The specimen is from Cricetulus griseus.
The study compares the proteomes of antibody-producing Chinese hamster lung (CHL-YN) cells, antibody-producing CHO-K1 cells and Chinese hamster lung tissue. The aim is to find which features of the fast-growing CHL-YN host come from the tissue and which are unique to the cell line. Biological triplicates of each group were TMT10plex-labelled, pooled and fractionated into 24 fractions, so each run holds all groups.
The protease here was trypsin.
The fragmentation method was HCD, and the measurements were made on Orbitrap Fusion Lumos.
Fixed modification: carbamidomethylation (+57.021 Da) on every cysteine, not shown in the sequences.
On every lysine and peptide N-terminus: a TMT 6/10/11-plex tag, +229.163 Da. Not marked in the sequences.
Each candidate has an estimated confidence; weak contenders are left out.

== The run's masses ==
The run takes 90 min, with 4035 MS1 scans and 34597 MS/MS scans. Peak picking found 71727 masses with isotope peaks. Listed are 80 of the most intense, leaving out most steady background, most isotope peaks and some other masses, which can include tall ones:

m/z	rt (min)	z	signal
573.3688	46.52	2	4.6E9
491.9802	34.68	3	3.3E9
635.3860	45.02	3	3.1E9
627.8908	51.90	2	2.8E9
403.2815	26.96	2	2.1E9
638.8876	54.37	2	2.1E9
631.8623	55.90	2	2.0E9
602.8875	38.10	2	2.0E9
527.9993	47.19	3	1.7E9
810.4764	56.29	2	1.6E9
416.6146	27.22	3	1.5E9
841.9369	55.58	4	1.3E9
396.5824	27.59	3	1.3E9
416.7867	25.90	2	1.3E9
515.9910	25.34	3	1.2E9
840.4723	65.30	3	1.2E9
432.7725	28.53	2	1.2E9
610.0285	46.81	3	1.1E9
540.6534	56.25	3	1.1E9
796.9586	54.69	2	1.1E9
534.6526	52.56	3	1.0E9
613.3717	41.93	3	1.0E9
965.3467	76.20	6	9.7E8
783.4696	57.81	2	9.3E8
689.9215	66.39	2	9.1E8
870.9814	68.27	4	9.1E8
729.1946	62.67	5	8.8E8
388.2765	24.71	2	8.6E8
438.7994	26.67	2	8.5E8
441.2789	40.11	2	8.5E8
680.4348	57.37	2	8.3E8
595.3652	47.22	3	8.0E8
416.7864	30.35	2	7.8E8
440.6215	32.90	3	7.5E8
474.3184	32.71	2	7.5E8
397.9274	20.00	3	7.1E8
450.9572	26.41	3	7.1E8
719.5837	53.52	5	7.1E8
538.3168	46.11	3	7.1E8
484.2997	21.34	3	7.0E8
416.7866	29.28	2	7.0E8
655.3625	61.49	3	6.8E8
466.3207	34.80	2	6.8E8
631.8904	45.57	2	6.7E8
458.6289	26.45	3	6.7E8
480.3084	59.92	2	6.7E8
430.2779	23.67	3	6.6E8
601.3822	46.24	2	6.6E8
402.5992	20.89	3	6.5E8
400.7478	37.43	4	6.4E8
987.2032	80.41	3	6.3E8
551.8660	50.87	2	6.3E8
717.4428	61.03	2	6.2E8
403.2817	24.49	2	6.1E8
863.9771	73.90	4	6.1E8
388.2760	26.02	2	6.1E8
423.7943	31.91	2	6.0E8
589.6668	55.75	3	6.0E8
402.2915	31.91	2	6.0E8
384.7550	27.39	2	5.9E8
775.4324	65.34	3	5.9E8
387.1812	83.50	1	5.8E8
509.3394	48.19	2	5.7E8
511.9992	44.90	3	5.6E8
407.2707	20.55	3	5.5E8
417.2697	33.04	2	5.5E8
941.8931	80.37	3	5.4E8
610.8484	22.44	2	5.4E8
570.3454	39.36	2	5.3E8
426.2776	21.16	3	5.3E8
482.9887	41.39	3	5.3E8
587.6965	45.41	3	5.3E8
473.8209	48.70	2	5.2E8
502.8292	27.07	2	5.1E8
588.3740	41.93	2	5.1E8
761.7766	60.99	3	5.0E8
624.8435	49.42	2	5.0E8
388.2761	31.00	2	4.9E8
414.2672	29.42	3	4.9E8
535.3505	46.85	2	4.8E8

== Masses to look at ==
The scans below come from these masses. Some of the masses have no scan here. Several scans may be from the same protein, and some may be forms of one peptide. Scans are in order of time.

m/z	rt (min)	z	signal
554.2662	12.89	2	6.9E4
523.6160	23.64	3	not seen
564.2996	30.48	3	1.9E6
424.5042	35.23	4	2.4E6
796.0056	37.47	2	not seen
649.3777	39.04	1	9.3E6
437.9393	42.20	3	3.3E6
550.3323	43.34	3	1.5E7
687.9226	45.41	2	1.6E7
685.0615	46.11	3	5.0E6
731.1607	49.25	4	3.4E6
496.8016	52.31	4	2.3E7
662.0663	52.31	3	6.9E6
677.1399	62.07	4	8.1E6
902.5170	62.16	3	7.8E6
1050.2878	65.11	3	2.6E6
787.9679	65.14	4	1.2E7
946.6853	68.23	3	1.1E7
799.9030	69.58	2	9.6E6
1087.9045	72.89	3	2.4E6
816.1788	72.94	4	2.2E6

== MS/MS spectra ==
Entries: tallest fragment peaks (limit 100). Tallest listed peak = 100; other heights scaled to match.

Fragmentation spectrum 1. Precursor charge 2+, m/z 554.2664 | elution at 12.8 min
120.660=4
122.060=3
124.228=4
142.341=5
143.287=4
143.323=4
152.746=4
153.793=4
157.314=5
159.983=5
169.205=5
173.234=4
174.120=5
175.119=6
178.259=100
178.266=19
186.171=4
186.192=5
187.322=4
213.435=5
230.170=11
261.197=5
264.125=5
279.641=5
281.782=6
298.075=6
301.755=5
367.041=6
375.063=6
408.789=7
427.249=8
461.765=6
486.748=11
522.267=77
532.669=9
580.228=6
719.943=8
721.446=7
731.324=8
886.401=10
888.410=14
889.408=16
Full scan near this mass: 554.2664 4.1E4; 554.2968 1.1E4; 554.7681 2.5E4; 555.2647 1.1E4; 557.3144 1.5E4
Best candidate: unknown

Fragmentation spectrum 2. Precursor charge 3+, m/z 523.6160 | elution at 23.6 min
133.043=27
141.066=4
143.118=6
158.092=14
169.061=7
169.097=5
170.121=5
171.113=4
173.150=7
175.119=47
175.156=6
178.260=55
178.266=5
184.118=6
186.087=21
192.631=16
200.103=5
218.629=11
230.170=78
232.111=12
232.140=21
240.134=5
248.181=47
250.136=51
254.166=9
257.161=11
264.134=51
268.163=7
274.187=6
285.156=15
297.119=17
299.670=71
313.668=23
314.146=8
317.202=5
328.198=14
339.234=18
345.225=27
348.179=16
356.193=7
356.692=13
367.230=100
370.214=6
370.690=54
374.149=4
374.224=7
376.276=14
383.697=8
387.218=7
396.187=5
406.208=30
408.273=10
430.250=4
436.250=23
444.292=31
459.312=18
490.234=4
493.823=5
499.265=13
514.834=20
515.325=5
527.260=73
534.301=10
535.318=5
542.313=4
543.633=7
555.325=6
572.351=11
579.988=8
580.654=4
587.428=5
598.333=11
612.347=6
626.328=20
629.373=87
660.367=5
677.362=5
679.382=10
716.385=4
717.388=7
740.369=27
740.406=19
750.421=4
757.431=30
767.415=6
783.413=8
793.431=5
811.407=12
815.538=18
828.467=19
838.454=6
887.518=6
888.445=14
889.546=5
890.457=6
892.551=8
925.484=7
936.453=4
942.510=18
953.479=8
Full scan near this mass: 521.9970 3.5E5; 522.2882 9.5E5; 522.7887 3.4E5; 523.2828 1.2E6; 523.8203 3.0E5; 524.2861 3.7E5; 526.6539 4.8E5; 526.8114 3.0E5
Best candidate: HCVNAQGQVAVR via the M+1 peak
Reliability: 99%
Lower-ranked matches: none in contention
Source protein: U3 small nucleolar RNA-associated protein 25 homolog (Utp25, A0A8C2QLE2)
Fragment annotation:
- 175.119: y1
- 274.187: y2
- 345.225: y3
- 444.292: y4
- 572.351: y5
- 629.373: y6
- 757.431: y7
- 828.467: y8
- 942.510: y9
- 367.230: b1
- 184.118: b1 2+
- 527.260: b2
- 264.134: b2 2+
- 626.328: b3
- 313.668: b3 2+
- 740.369: b4
- 370.690: b4 2+
- 811.407: b5
- 406.208: b5 2+
- 158.092: y1-NH3
- 257.161: y2-NH3
- 328.198: y3-NH3
- 555.325: y5-NH3
- 612.347: y6-NH3
- 740.406: y7-NH3
- 925.484: y9-NH3
- 490.234: b7-NH3 2+
- 339.234: a1
- 499.265: a2
- 598.333: a3
- 783.413: a5
- 143.118: internal VA-CO
- 171.113: internal VA
- 186.087: internal NA
- 200.103: internal AQ
- 285.156: internal VNA
- 314.146: internal NAQ
- 356.193: internal GQVA
- 374.149: internal CVN
- 133.043: imm. C(cam)
- 230.170: cleaved tag

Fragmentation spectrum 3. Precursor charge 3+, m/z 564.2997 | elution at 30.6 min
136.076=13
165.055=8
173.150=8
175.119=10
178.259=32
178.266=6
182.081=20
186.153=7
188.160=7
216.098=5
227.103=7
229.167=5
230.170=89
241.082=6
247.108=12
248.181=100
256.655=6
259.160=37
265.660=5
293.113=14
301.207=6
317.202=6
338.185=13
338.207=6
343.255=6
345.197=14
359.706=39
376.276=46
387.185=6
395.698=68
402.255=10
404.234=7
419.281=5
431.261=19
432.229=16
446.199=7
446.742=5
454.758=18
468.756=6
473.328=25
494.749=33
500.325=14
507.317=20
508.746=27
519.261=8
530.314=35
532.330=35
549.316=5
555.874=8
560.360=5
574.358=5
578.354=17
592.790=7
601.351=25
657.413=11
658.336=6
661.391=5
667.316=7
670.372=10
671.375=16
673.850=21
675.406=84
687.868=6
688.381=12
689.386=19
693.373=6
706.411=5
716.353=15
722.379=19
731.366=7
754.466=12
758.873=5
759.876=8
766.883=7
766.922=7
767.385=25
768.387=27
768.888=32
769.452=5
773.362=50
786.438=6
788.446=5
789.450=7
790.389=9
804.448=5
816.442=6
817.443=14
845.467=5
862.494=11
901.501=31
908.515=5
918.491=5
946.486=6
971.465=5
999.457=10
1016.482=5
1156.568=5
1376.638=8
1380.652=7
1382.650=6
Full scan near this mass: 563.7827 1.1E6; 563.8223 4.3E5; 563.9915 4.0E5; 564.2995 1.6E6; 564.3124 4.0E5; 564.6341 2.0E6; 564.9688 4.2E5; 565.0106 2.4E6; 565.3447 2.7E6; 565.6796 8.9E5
Best candidate: DSSRDPEPAMK
Reliability: 99%
Lower-ranked matches: none in contention
Source protein: ADP-ribosylation factor GTPase-activating protein 3 (Arfgap3, G3HXT1)
Fragment annotation:
- 376.276: y1
- 507.317: y2
- 578.354: y3
- 675.406: y4
- 338.207: y4 2+
- 804.448: y5
- 901.501: y6
- 673.850: y10 2+
- 345.197: b1
- 432.229: b2
- 519.261: b3
- 338.185: b4 2+
- 790.389: b5
- 395.698: b5 2+
- 1016.482: b7
- 508.746: b7 2+
- 592.790: b9 2+
- 786.438: y5-H2O
- 658.336: b4-NH3
- 773.362: b5-NH3
- 387.185: b5-NH3 2+
- 999.457: b7-NH3
- 317.202: a1
- 404.234: a2
- 446.199: internal SSRD
- 230.170: cleaved tag
Probably mixed in: ATQASQEY (2+), giving y1 182.081, b2 402.255, b3 530.314, b4 601.351, b5 688.381, b6 816.442

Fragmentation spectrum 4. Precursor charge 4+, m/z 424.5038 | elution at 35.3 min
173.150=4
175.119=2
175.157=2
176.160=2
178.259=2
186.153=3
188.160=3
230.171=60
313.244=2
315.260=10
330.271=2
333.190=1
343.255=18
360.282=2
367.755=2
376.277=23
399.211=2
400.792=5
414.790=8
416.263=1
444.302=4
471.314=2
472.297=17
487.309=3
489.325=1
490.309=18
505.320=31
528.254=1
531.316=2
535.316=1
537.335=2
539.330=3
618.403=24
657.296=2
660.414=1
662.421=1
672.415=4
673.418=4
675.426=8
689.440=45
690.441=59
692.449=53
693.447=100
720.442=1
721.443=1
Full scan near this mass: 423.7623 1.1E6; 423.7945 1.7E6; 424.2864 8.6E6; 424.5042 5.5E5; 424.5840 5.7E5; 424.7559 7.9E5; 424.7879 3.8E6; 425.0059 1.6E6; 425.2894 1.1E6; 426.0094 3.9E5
Best candidate: LQKPLEESHR
Reliability: 90%
Lower-ranked matches: none in contention
Source protein: RUN and FYVE domain containing 3 (A0A8C2MTI0)
Fragment annotation:
- 175.119: y1
- 399.211: y3
- 528.254: y4
- 657.296: y5
- 343.255: b1
- 471.314: b2
- 414.790: b3 2+
- 315.260: a1
- 230.171: cleaved tag

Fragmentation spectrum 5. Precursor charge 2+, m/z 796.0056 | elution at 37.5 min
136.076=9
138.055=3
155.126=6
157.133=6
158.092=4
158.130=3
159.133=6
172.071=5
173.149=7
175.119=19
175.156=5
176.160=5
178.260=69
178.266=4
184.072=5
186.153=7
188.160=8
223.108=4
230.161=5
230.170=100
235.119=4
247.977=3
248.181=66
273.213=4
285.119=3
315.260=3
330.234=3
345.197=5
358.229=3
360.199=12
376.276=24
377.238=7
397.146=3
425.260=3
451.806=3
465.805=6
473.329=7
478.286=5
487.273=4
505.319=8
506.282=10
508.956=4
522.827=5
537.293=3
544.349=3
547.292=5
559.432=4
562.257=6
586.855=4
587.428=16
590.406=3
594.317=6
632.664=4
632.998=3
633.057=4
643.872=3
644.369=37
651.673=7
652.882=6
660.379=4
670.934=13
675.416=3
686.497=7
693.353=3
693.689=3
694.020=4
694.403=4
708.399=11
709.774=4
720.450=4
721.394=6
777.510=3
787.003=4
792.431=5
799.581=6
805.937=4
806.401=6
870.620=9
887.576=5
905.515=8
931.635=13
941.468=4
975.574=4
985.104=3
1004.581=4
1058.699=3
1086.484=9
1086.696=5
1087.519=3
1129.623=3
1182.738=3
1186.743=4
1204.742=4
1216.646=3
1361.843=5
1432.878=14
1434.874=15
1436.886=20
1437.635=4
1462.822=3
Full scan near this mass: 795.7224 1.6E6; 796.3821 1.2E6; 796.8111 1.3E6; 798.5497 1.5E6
Best candidate: KVLASEEK
Reliability: 90%
Lower-ranked matches: none in contention
Source protein: small monomeric GTPase (Rab9a, G3I185)
Fragment annotation:
- 376.276: y1
- 505.319: y2
- 721.394: y4
- 792.431: y5
- 905.515: y6
- 1004.581: y7
- 587.428: b1
- 686.497: b2
- 799.581: b3
- 870.620: b4
- 1086.696: b6
- 559.432: a1
- 1058.699: a6
- 787.003: parent-H2O 2+
- 230.170: cleaved tag

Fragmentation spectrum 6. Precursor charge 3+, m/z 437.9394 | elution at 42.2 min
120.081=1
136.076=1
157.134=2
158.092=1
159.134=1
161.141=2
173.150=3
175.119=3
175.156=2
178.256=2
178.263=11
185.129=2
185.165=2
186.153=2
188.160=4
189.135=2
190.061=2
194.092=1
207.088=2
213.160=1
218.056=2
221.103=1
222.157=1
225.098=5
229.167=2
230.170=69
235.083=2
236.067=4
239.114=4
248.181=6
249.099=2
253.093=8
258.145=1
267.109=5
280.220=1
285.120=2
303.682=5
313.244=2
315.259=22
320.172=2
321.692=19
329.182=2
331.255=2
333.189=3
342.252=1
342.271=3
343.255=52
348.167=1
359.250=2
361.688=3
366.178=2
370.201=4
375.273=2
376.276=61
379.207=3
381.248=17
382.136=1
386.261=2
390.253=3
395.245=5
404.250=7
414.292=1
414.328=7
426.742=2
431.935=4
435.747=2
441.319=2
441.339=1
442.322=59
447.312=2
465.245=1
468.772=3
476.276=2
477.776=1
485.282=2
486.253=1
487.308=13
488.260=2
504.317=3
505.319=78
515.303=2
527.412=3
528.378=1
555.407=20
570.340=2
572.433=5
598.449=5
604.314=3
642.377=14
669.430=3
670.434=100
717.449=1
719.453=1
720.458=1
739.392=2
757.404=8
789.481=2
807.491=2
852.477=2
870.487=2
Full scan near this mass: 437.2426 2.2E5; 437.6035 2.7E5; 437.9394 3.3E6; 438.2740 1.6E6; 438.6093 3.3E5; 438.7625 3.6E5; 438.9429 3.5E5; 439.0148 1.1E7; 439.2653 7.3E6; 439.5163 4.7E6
Best candidate: IVLDHEK
Reliability: 99%
Lower-ranked matches: none in contention
Source protein: Arginine--tRNA ligase, cytoplasmic (RARS1, P37880)
Fragment annotation:
- 376.276: y1
- 505.319: y2
- 642.377: y3
- 321.692: y3 2+
- 757.404: y4
- 379.207: y4 2+
- 870.487: y5
- 435.747: y5 2+
- 485.282: y6 2+
- 343.255: b1
- 442.322: b2
- 555.407: b3
- 670.434: b4
- 807.491: b5
- 404.250: b5 2+
- 468.772: b6 2+
- 359.250: y1-NH3
- 487.308: y2-H2O
- 739.392: y4-H2O
- 370.201: y4-H2O 2+
- 852.477: y5-H2O
- 426.742: y5-H2O 2+
- 476.276: y6-H2O 2+
- 789.481: b5-H2O
- 395.245: b5-H2O 2+
- 315.259: a1
- 414.328: a2
- 527.412: a3
- 431.935: parent-H2O 3+
- 185.165: internal VL-CO
- 213.160: internal VL
- 225.098: internal DH-CO
- 239.114: internal HE-CO
- 249.099: internal HE-H2O
- 253.093: internal DH
- 267.109: internal HE
- 366.178: internal LDH
- 382.136: internal DHE
- 465.245: internal VLDH
- 230.170: cleaved tag

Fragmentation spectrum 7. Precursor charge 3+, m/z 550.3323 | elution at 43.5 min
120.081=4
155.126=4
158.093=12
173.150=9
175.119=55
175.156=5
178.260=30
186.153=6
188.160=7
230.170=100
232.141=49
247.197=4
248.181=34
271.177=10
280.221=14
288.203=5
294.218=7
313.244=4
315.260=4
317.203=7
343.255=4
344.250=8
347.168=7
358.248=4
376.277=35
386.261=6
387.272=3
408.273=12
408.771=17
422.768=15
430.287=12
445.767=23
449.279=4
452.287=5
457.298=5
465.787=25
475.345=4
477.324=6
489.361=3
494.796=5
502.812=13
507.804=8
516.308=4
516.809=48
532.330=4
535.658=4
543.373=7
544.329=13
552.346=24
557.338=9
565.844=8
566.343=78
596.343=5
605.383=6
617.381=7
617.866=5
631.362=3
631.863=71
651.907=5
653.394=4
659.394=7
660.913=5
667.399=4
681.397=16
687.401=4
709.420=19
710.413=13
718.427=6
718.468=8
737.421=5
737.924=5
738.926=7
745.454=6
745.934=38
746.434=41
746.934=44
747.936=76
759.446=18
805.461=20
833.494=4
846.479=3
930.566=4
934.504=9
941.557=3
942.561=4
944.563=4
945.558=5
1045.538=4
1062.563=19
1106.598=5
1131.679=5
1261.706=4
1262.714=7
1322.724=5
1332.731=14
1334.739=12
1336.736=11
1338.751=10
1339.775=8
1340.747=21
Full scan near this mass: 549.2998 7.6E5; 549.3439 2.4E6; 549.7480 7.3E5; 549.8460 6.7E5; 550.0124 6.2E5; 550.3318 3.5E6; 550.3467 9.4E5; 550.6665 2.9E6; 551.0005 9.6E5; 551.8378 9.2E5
Best candidate: KQESTVMVLR
Reliability: 99%
Lower-ranked matches: none in contention
Source protein: Poly(U)-binding-splicing factor PUF60 (Puf60, A0A8C2MFY3)
Fragment annotation:
- 175.119: y1
- 288.203: y2
- 387.272: y3
- 617.381: y5
- 718.427: y6
- 805.461: y7
- 934.504: y8
- 1062.563: y9
- 294.218: b1 2+
- 358.248: b2 2+
- 422.768: b3 2+
- 516.809: b5 2+
- 1131.679: b6
- 566.343: b6 2+
- 1262.714: b7
- 631.863: b7 2+
- 681.397: b8 2+
- 158.093: y1-NH3
- 271.177: y2-NH3
- 1045.538: y9-NH3
- 507.804: b5-H2O 2+
- 557.338: b6-H2O 2+
- 544.329: parent-H2O 3+
- 230.170: cleaved tag
Probably mixed in: LKDDIQTK (3+), giving y1 376.277, y2 477.324, y3 605.383, y4 718.468, y5 833.494, b4 930.566

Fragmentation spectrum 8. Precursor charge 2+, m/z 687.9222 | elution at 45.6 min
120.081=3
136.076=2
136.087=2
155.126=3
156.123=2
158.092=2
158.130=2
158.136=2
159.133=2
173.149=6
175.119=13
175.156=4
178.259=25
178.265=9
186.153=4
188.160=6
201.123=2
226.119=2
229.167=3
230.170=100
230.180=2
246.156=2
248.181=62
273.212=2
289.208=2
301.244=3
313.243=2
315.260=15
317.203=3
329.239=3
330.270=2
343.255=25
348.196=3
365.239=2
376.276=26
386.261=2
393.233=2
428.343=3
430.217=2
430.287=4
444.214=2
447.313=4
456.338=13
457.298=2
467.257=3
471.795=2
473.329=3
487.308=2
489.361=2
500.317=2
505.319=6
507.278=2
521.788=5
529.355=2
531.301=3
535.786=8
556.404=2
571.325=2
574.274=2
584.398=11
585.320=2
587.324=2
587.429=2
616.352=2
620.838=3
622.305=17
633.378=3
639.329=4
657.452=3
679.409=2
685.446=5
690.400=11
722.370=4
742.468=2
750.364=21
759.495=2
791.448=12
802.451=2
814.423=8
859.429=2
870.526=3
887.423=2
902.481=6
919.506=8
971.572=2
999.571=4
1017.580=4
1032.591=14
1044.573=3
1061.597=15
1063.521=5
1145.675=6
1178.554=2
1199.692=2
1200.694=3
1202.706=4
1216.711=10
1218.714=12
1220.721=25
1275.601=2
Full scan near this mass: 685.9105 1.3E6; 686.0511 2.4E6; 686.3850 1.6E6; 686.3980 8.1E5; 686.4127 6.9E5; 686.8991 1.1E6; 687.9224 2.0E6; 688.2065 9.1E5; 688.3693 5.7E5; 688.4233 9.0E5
Best candidate: LLQTGQEK
Reliability: 99%
Lower-ranked matches: none in contention
Source protein: Large ribosomal subunit protein uL29m (Mrpl47, A0A061IPD4)
Fragment annotation:
- 376.276: y1
- 505.319: y2
- 633.378: y3
- 690.400: y4
- 791.448: y5
- 919.506: y6
- 1032.591: y7
- 343.255: b1
- 456.338: b2
- 584.398: b3
- 685.446: b4
- 742.468: b5
- 870.526: b6
- 999.571: b7
- 487.308: y2-H2O
- 616.352: y3-NH3
- 902.481: y6-NH3
- 315.260: a1
- 428.343: a2
- 556.404: a3
- 657.452: a4
- 971.572: a7
- 679.409: parent-NH3 2+
- 230.170: cleaved tag

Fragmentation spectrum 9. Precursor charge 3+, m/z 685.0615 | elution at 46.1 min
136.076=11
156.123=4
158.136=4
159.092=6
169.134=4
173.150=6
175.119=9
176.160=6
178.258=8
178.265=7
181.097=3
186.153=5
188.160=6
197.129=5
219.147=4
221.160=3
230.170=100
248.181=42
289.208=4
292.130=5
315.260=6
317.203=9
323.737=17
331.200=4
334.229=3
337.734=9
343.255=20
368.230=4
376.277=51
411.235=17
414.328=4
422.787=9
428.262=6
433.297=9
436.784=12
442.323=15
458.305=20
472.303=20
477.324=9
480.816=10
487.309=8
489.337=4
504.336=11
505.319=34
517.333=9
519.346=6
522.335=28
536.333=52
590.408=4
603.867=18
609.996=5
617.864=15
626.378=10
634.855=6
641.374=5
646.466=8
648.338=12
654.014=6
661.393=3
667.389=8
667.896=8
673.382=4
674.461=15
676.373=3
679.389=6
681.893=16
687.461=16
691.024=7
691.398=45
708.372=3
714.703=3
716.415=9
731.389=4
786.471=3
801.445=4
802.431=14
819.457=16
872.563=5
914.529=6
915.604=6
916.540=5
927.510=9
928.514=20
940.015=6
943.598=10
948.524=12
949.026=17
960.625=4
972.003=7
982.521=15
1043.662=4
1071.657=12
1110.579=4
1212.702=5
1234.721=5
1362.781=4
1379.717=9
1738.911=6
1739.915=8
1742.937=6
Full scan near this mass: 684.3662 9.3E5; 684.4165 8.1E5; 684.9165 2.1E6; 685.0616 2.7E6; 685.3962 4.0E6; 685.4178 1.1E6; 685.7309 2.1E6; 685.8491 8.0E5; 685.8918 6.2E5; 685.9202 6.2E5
Best candidate: SKPTAQYQWEK
Reliability: 99%
Lower-ranked matches: none in contention
Source protein: V-set and immunoglobulin domain-containing protein 2 (I79_024022, G3IJI7)
Fragment annotation:
- 376.277: y1
- 505.319: y2
- 691.398: y3
- 819.457: y4
- 982.521: y5
- 1110.579: y6
- 1379.717: y9
- 317.203: b1
- 674.461: b2
- 337.734: b2 2+
- 872.563: b4
- 436.784: b4 2+
- 943.598: b5
- 472.303: b5 2+
- 1071.657: b6
- 536.333: b6 2+
- 1234.721: b7
- 617.864: b7 2+
- 1362.781: b8
- 681.893: b8 2+
- 487.309: y2-H2O
- 673.382: y3-H2O
- 801.445: y4-H2O
- 802.431: y4-NH3
- 289.208: a1
- 646.466: a2
- 915.604: a5
- 1043.662: a6
- 679.389: parent-NH3 3+
- 136.076: imm. Y
- 159.092: imm. W
- 230.170: cleaved tag

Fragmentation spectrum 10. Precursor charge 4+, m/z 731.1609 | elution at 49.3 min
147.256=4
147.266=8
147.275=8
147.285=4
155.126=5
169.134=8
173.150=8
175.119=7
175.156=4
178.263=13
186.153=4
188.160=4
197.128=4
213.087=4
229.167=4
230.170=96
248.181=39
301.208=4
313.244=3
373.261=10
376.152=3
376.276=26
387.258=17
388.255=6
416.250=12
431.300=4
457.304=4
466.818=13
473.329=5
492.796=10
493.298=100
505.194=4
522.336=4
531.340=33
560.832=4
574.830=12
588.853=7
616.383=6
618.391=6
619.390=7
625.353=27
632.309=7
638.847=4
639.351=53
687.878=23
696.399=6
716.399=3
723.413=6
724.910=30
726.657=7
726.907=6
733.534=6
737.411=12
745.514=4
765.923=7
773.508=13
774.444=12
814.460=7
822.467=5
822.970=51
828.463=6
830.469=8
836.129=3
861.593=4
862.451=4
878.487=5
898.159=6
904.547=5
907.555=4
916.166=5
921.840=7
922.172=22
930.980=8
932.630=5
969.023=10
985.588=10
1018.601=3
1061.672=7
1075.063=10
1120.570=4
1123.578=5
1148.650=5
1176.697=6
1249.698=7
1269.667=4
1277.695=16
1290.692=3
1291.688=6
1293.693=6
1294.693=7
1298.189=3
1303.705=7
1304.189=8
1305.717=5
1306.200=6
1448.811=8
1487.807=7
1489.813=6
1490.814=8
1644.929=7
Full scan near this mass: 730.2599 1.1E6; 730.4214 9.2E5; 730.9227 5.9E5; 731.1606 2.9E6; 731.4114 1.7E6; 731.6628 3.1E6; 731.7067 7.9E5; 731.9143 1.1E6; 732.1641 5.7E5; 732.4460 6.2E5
Best candidate: WKPDYEPVGNTDEAQKK
Reliability: 99%
Lower-ranked matches: none in contention
Source protein: ADP-ribosylation factor GTPase-activating protein 3 (Arfgap3, G3HXT1)
Fragment annotation:
- 376.276: y1
- 733.534: y2
- 861.593: y3
- 431.300: y3 2+
- 932.630: y4
- 466.818: y4 2+
- 1061.672: y5
- 531.340: y5 2+
- 1176.697: y6
- 588.853: y6 2+
- 696.399: y8 2+
- 1448.811: y9
- 724.910: y9 2+
- 774.444: y10 2+
- 1644.929: y11
- 822.970: y11 2+
- 969.023: y13 2+
- 1075.063: y15 2+
- 836.129: y16 3+
- 416.250: b1
- 773.508: b2
- 387.258: b2 2+
- 985.588: b4
- 493.298: b4 2+
- 1148.650: b5
- 574.830: b5 2+
- 1277.695: b6
- 639.351: b6 2+
- 687.878: b7 2+
- 737.411: b8 2+
- 765.923: b9 2+
- 930.980: b12 2+
- 522.336: y5-H2O 2+
- 716.399: y9-NH3 2+
- 814.460: y11-NH3 2+
- 878.487: y12-H2O 2+
- 388.255: a1
- 745.514: a2
- 1249.698: a6
- 726.657: parent-H2O 4+
- 726.907: parent-NH3 4+
- 169.134: internal PV-CO
- 197.128: internal PV
- 213.087: internal PD
- 376.152: internal PDY
- 505.194: internal PDYE
- 230.170: cleaved tag

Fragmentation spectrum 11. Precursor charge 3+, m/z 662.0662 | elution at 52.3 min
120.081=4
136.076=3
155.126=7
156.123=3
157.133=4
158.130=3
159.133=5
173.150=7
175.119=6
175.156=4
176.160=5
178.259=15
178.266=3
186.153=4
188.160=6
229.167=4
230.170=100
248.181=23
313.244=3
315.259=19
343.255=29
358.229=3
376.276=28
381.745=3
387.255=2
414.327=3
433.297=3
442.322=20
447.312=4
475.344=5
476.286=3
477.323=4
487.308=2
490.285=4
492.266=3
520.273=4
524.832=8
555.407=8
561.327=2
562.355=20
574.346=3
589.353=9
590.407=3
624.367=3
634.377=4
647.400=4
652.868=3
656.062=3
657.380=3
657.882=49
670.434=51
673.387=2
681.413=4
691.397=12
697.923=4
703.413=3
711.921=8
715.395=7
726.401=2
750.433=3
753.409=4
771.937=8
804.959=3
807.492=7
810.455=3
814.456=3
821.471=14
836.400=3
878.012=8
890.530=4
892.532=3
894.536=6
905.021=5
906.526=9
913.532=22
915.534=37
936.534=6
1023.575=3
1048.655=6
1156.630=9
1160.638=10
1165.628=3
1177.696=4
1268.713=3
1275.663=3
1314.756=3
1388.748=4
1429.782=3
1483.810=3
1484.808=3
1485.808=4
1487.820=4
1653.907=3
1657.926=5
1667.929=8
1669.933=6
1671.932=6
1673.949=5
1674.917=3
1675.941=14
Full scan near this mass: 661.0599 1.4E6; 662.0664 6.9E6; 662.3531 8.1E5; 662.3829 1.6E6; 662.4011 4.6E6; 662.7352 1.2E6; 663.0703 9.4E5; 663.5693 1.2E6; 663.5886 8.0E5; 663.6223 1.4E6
Compared with scan 6, the neutral mass is about 672.38 Da heavier. Recurring here: scan 6's b1, b2, b3, b4, b5 and y1. Shifted by that mass, divided by the ion's charge: scan 6's b6 2+ to 804.959 (b9 2+ here), y2 to 1177.696 (y5 here), y3 to 1314.756 (y6 here), y3 2+ to 657.882 (y6 2+ here), y4 to 1429.782 (y7 here).
Best candidate: IVLDHEKEWK
Reliability: 99%
Lower-ranked matches: none in contention
Source protein: Arginine--tRNA ligase, cytoplasmic (RARS1, P37880)
Fragment annotation:
- 376.276: y1
- 562.355: y2
- 691.397: y3
- 1048.655: y4
- 524.832: y4 2+
- 1177.696: y5
- 589.353: y5 2+
- 1314.756: y6
- 657.882: y6 2+
- 1429.782: y7
- 715.395: y7 2+
- 771.937: y8 2+
- 821.471: y9 2+
- 343.255: b1
- 442.322: b2
- 555.407: b3
- 670.434: b4
- 807.492: b5
- 936.534: b6
- 647.400: b7 2+
- 711.921: b8 2+
- 804.959: b9 2+
- 673.387: y3-H2O
- 703.413: b8-NH3 2+
- 315.259: a1
- 414.327: a2
- 656.062: parent-H2O 3+
- 487.308: internal EK
- 624.367: internal HEK
- 753.409: internal HEKE
- 230.170: cleaved tag

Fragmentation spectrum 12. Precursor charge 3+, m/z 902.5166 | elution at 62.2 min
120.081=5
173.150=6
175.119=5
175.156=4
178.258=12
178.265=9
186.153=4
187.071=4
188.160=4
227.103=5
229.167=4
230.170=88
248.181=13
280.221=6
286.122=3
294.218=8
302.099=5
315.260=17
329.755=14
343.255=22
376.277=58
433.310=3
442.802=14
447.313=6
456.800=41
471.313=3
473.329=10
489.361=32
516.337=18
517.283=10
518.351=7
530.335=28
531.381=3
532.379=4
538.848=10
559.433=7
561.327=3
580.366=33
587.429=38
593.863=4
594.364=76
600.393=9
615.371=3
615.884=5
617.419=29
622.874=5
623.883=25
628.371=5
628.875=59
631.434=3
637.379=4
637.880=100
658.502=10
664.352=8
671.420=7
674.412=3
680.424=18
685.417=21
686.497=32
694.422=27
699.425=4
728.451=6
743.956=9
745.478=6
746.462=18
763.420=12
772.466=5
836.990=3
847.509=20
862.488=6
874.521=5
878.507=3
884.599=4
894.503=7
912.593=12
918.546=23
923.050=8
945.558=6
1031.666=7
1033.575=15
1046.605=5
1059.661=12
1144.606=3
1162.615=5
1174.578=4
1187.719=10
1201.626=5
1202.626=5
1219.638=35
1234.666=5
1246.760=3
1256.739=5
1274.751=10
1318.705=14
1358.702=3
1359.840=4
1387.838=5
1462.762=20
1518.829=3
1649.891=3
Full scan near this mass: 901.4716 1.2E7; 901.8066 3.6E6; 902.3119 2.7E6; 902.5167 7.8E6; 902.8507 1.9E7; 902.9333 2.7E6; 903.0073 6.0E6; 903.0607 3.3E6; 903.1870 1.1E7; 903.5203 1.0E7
Best candidate: KVPEFQSLVGEDATEQLK
Reliability: 99%
Lower-ranked matches: none in contention
Source protein: Mannose-6-phosphate isomerase (Mpi, G3I837)
Fragment annotation:
- 376.277: y1
- 489.361: y2
- 617.419: y3
- 746.462: y4
- 847.509: y5
- 918.546: y6
- 1033.575: y7
- 1162.615: y8
- 1219.638: y9
- 1318.705: y10
- 1518.829: y12
- 587.429: b1
- 294.218: b1 2+
- 686.497: b2
- 912.593: b4
- 456.800: b4 2+
- 1059.661: b5
- 530.335: b5 2+
- 1187.719: b6
- 594.364: b6 2+
- 1274.751: b7
- 637.880: b7 2+
- 1387.838: b8
- 694.422: b8 2+
- 743.956: b9 2+
- 772.466: b10 2+
- 836.990: b11 2+
- 894.503: b12 2+
- 600.393: y3-NH3
- 728.451: y4-H2O
- 1144.606: y8-H2O
- 1201.626: y9-H2O
- 1256.739: b7-H2O
- 628.875: b7-H2O 2+
- 685.417: b8-H2O 2+
- 559.433: a1
- 658.502: a2
- 884.599: a4
- 1031.666: a5
- 1246.760: a7
- 1359.840: a8
- 187.071: internal GE
- 227.103: internal PE
- 302.099: internal GED
- 120.081: imm. F
- 230.170: cleaved tag
- 1202.626: y9-H2O isotope

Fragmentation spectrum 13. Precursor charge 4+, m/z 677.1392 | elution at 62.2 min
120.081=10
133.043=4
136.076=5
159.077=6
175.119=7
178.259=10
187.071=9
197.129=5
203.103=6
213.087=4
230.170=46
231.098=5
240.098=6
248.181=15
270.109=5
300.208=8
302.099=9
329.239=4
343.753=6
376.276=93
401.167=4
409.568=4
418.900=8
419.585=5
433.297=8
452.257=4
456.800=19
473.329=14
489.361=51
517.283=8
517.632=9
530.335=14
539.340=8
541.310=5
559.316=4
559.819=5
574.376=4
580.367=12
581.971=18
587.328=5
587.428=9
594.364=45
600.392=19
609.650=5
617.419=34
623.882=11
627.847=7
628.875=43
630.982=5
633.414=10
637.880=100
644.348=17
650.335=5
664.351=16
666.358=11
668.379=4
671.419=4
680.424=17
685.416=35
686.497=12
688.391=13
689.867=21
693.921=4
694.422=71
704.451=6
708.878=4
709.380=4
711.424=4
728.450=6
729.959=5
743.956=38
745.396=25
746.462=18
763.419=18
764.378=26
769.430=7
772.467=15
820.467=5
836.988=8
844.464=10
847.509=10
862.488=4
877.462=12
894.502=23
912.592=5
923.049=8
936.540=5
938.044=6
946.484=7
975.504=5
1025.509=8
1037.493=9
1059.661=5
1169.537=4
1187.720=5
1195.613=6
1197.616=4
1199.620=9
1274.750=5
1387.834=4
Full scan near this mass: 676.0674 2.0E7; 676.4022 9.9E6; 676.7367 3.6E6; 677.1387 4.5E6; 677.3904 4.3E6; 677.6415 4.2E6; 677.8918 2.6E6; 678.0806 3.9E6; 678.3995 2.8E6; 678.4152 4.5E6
The same neutral mass as scan 12, at another charge and at about the same time. Shared peaks include that scan's b10 2+, b11 2+, b12 2+, y1, y2, y3, y4 and y5.
Best candidate: KVPEFQSLVGEDATEQLK
Reliability: 99%
Lower-ranked matches: none in contention
Source protein: Mannose-6-phosphate isomerase (Mpi, G3I837)
Fragment annotation:
- 376.276: y1
- 489.361: y2
- 617.419: y3
- 746.462: y4
- 847.509: y5
- 587.428: b1
- 686.497: b2
- 343.753: b2 2+
- 912.592: b4
- 456.800: b4 2+
- 1059.661: b5
- 530.335: b5 2+
- 1187.720: b6
- 594.364: b6 2+
- 1274.750: b7
- 637.880: b7 2+
- 1387.834: b8
- 694.422: b8 2+
- 743.956: b9 2+
- 772.467: b10 2+
- 836.988: b11 2+
- 894.502: b12 2+
- 600.392: y3-NH3
- 728.450: y4-H2O
- 628.875: b7-H2O 2+
- 685.416: b8-H2O 2+
- 159.077: internal GE-CO
- 187.071: internal GE
- 197.129: internal VP
- 203.103: internal TE-CO
- 213.087: internal TE-H2O
- 231.098: internal TE
- 302.099: internal GED
- 401.167: internal VGED
- 120.081: imm. F
- 230.170: cleaved tag

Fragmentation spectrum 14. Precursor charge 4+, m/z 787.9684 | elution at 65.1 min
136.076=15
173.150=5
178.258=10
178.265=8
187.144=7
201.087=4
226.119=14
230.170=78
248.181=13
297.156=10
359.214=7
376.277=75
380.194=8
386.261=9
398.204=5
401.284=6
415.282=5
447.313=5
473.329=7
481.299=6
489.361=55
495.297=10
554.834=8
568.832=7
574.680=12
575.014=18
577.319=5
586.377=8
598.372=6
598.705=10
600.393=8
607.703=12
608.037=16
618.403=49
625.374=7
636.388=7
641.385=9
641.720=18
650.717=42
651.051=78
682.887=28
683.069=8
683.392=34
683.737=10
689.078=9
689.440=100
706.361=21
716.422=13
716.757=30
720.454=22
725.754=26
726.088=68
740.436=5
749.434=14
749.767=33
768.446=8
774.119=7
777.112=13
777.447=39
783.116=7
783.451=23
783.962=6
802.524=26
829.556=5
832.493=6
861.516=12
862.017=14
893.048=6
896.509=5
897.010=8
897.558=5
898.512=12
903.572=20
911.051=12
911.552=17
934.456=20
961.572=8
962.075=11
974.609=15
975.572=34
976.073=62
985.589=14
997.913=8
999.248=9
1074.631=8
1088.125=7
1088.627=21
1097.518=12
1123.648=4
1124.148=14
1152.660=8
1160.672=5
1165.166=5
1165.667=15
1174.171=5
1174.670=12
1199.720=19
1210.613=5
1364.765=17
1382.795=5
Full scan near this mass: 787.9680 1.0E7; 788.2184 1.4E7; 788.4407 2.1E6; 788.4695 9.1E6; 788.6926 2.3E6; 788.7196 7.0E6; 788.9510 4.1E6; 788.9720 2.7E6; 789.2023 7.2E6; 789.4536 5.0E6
Best candidate: EKLCFLDKVEPQATIAEIK
Reliability: 99%
Lower-ranked matches: none in contention
Source protein: Very-long-chain enoyl-CoA reductase (Tecr, A0A8C2MCF6)
Fragment annotation:
- 376.277: y1
- 489.361: y2
- 618.403: y3
- 689.440: y4
- 802.524: y5
- 903.572: y6
- 974.609: y7
- 1199.720: y9
- 893.048: y12 2+
- 359.214: b1
- 829.556: b3
- 415.282: b3 2+
- 495.297: b4 2+
- 568.832: b5 2+
- 625.374: b6 2+
- 1364.765: b7
- 682.887: b7 2+
- 861.516: b8 2+
- 574.680: b8 3+
- 911.051: b9 2+
- 607.703: b9 3+
- 975.572: b10 2+
- 650.717: b10 3+
- 683.069: b11 3+
- 1088.125: b12 2+
- 725.754: b12 3+
- 1123.648: b13 2+
- 749.434: b13 3+
- 1174.171: b14 2+
- 783.116: b14 3+
- 600.393: y3-H2O
- 1165.166: b14-H2O 2+
- 1165.667: b14-NH3 2+
- 201.087: internal AE
- 226.119: internal PQ
- 297.156: internal PQA
- 398.204: internal PQAT
- 586.377: internal LDK
- 230.170: cleaved tag
- 575.014: b8 3+ isotope
- 608.037: b9 3+ isotope
- 651.051: b10 3+ isotope
- 683.392: b7 2+ isotope
- 749.767: b13 3+ isotope
- 862.017: b8 2+ isotope
- 911.552: b9 2+ isotope
- 976.073: b10 2+ isotope
- 1174.670: b14 2+ isotope

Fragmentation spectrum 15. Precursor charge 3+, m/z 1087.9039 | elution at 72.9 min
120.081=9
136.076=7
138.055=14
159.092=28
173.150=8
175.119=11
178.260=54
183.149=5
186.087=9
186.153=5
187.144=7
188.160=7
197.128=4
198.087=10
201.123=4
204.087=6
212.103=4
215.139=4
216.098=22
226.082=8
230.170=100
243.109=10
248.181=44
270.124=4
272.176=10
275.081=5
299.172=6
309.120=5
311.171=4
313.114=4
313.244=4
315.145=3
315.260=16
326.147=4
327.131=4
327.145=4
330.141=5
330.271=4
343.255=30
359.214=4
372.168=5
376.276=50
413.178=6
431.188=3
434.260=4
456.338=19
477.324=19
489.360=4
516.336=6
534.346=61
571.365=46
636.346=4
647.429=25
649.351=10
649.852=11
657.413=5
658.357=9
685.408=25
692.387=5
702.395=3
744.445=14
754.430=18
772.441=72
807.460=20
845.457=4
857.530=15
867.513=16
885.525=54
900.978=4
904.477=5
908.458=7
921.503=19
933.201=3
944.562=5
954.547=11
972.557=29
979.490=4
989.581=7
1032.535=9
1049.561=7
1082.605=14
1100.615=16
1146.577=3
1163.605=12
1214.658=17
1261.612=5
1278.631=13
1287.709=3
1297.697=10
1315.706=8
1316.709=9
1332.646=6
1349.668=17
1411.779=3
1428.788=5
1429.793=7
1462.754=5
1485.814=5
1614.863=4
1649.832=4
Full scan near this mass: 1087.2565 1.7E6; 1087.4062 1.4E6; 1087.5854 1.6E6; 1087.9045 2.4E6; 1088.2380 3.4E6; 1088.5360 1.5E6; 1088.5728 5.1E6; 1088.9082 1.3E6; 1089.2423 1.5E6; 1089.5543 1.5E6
Best candidate: IIDNSISQNTLGQWIADNQNCLGTK
Reliability: 99%
Lower-ranked matches: none in contention
Source protein: Mannose-6-phosphate isomerase (Mpi, G3I837)
Fragment annotation:
- 376.276: y1
- 477.324: y2
- 534.346: y3
- 647.429: y4
- 807.460: y5
- 921.503: y6
- 1049.561: y7
- 1163.605: y8
- 1278.631: y9
- 1349.668: y10
- 1462.754: y11
- 343.255: b1
- 456.338: b2
- 571.365: b3
- 685.408: b4
- 772.441: b5
- 885.525: b6
- 972.557: b7
- 1100.615: b8
- 1214.658: b9
- 1315.706: b10
- 1428.788: b11
- 1485.814: b12
- 516.336: y3-H2O
- 904.477: y6-NH3
- 1032.535: y7-NH3
- 1146.577: y8-NH3
- 1261.612: y9-NH3
- 1332.646: y10-NH3
- 908.458: y14-H2O 2+
- 754.430: b5-H2O
- 867.513: b6-H2O
- 954.547: b7-H2O
- 1082.605: b8-H2O
- 1297.697: b10-H2O
- 315.260: a1
- 657.413: a4
- 744.445: a5
- 857.530: a6
- 944.562: a7
- 1287.709: a10
- 186.087: internal GQ
- 187.144: internal TL-CO
- 197.128: internal TL-H2O
- 198.087: internal SQ-H2O
- 201.123: internal SI
- 215.139: internal TL
- 216.098: internal SQ
- 243.109: internal QN
- 275.081: internal NC
- 299.172: internal LGQ
- 315.145: internal QW
- 330.141: internal SQN
- 372.168: internal GQW
- 431.188: internal SQNT
- 159.092: imm. W
- 230.170: cleaved tag
- 1316.709: b10 isotope
- 1429.793: b11 isotope

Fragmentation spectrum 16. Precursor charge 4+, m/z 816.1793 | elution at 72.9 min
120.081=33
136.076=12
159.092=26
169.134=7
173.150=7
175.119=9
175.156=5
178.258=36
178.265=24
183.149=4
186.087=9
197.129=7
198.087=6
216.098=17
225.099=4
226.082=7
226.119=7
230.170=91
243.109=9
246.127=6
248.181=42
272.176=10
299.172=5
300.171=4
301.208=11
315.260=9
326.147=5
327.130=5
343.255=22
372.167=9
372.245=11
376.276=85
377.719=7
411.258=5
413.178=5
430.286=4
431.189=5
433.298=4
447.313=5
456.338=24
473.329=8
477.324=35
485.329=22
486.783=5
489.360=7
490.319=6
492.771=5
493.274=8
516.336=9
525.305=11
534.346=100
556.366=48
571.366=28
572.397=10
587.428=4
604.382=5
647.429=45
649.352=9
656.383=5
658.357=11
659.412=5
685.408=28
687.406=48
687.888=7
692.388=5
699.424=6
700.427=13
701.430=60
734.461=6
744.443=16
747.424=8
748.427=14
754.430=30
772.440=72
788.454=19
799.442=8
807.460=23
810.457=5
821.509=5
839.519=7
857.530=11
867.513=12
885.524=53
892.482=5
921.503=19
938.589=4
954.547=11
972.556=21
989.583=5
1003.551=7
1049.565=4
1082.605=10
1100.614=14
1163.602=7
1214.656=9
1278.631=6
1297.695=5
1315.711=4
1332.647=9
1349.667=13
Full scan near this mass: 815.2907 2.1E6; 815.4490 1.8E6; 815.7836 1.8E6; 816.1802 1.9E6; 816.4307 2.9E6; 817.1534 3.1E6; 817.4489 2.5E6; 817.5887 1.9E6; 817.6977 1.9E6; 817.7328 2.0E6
Same neutral mass as scan 15, at another charge and at about the same time. The peaks in common include scan 15's y3, y4, y5, y6, y7, y8, y9 and y10.
Best candidate: IIDNSISQNTLGQWIADNQNCLGTK
Reliability: 99%
Lower-ranked matches: none in contention
Source protein: Mannose-6-phosphate isomerase (Mpi, G3I837)
Fragment annotation:
- 376.276: y1
- 477.324: y2
- 534.346: y3
- 647.429: y4
- 807.460: y5
- 921.503: y6
- 1049.565: y7
- 1163.602: y8
- 1278.631: y9
- 1349.667: y10
- 343.255: b1
- 456.338: b2
- 571.366: b3
- 685.408: b4
- 772.440: b5
- 885.524: b6
- 972.556: b7
- 1100.614: b8
- 1214.656: b9
- 1315.711: b10
- 516.336: y3-H2O
- 1332.647: y10-NH3
- 754.430: b5-H2O
- 867.513: b6-H2O
- 954.547: b7-H2O
- 1082.605: b8-H2O
- 1297.695: b10-H2O
- 315.260: a1
- 744.443: a5
- 857.530: a6
- 186.087: internal GQ
- 198.087: internal SQ-H2O
- 216.098: internal SQ
- 243.109: internal QN
- 272.176: internal WI-CO
- 299.172: internal LGQ
- 300.171: internal WI
- 372.167: internal GQW
- 431.189: internal SQNT
- 159.092: imm. W
- 230.170: cleaved tag

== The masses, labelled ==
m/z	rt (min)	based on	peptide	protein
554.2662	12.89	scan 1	unlabelled	-
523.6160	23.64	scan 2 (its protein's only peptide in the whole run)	HCVNAQGQVAVR via the M+1 peak	Utp25 (rests on one peptide)
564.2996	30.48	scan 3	DSSRDPEPAMK	Arfgap3
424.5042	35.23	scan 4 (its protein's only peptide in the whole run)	LQKPLEESHR	RUN and FYVE domain containing 3 (A0A8C2MTI0) (rests on one peptide)
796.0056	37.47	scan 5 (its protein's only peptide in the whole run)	KVLASEEK	Rab9a (rests on one peptide)
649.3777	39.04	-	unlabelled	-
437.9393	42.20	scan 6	IVLDHEK	RARS1
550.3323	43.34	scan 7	KQESTVMVLR	Puf60
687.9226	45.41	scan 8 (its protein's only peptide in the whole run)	LLQTGQEK	Mrpl47 (rests on one peptide)
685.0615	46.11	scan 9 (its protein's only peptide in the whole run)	SKPTAQYQWEK	V-set and immunoglobulin domain-containing protein 2 (G3IJI7) (rests on one peptide)
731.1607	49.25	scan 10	WKPDYEPVGNTDEAQKK	Arfgap3
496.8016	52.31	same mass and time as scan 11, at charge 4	IVLDHEKEWK	RARS1
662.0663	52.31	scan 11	IVLDHEKEWK	RARS1
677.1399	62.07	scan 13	KVPEFQSLVGEDATEQLK	Mpi
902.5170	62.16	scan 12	KVPEFQSLVGEDATEQLK	Mpi
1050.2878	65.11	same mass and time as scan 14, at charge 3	EKLCFLDKVEPQATIAEIK	Tecr
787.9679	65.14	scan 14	EKLCFLDKVEPQATIAEIK	Tecr
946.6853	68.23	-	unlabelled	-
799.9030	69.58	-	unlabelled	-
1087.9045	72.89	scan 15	IIDNSISQNTLGQWIADNQNCLGTK	Mpi
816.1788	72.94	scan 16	IIDNSISQNTLGQWIADNQNCLGTK	Mpi

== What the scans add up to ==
- Scans 3 and 10: 2 peptides of ADP-ribosylation factor GTPase-activating protein 3 (Arfgap3, G3HXT1). These scans cover residues 383-393 and 405-421 of its 517 residues.
- Scans 6 and 11: 2 peptides of Arginine--tRNA ligase, cytoplasmic (RARS1, P37880). These scans cover residues 565-574 of its 661 residues.
- Scans 12, 13, 15 and 16: 2 peptides of Mannose-6-phosphate isomerase (Mpi, G3I837). These scans cover residues 61-85 and 163-180 of its 423 residues.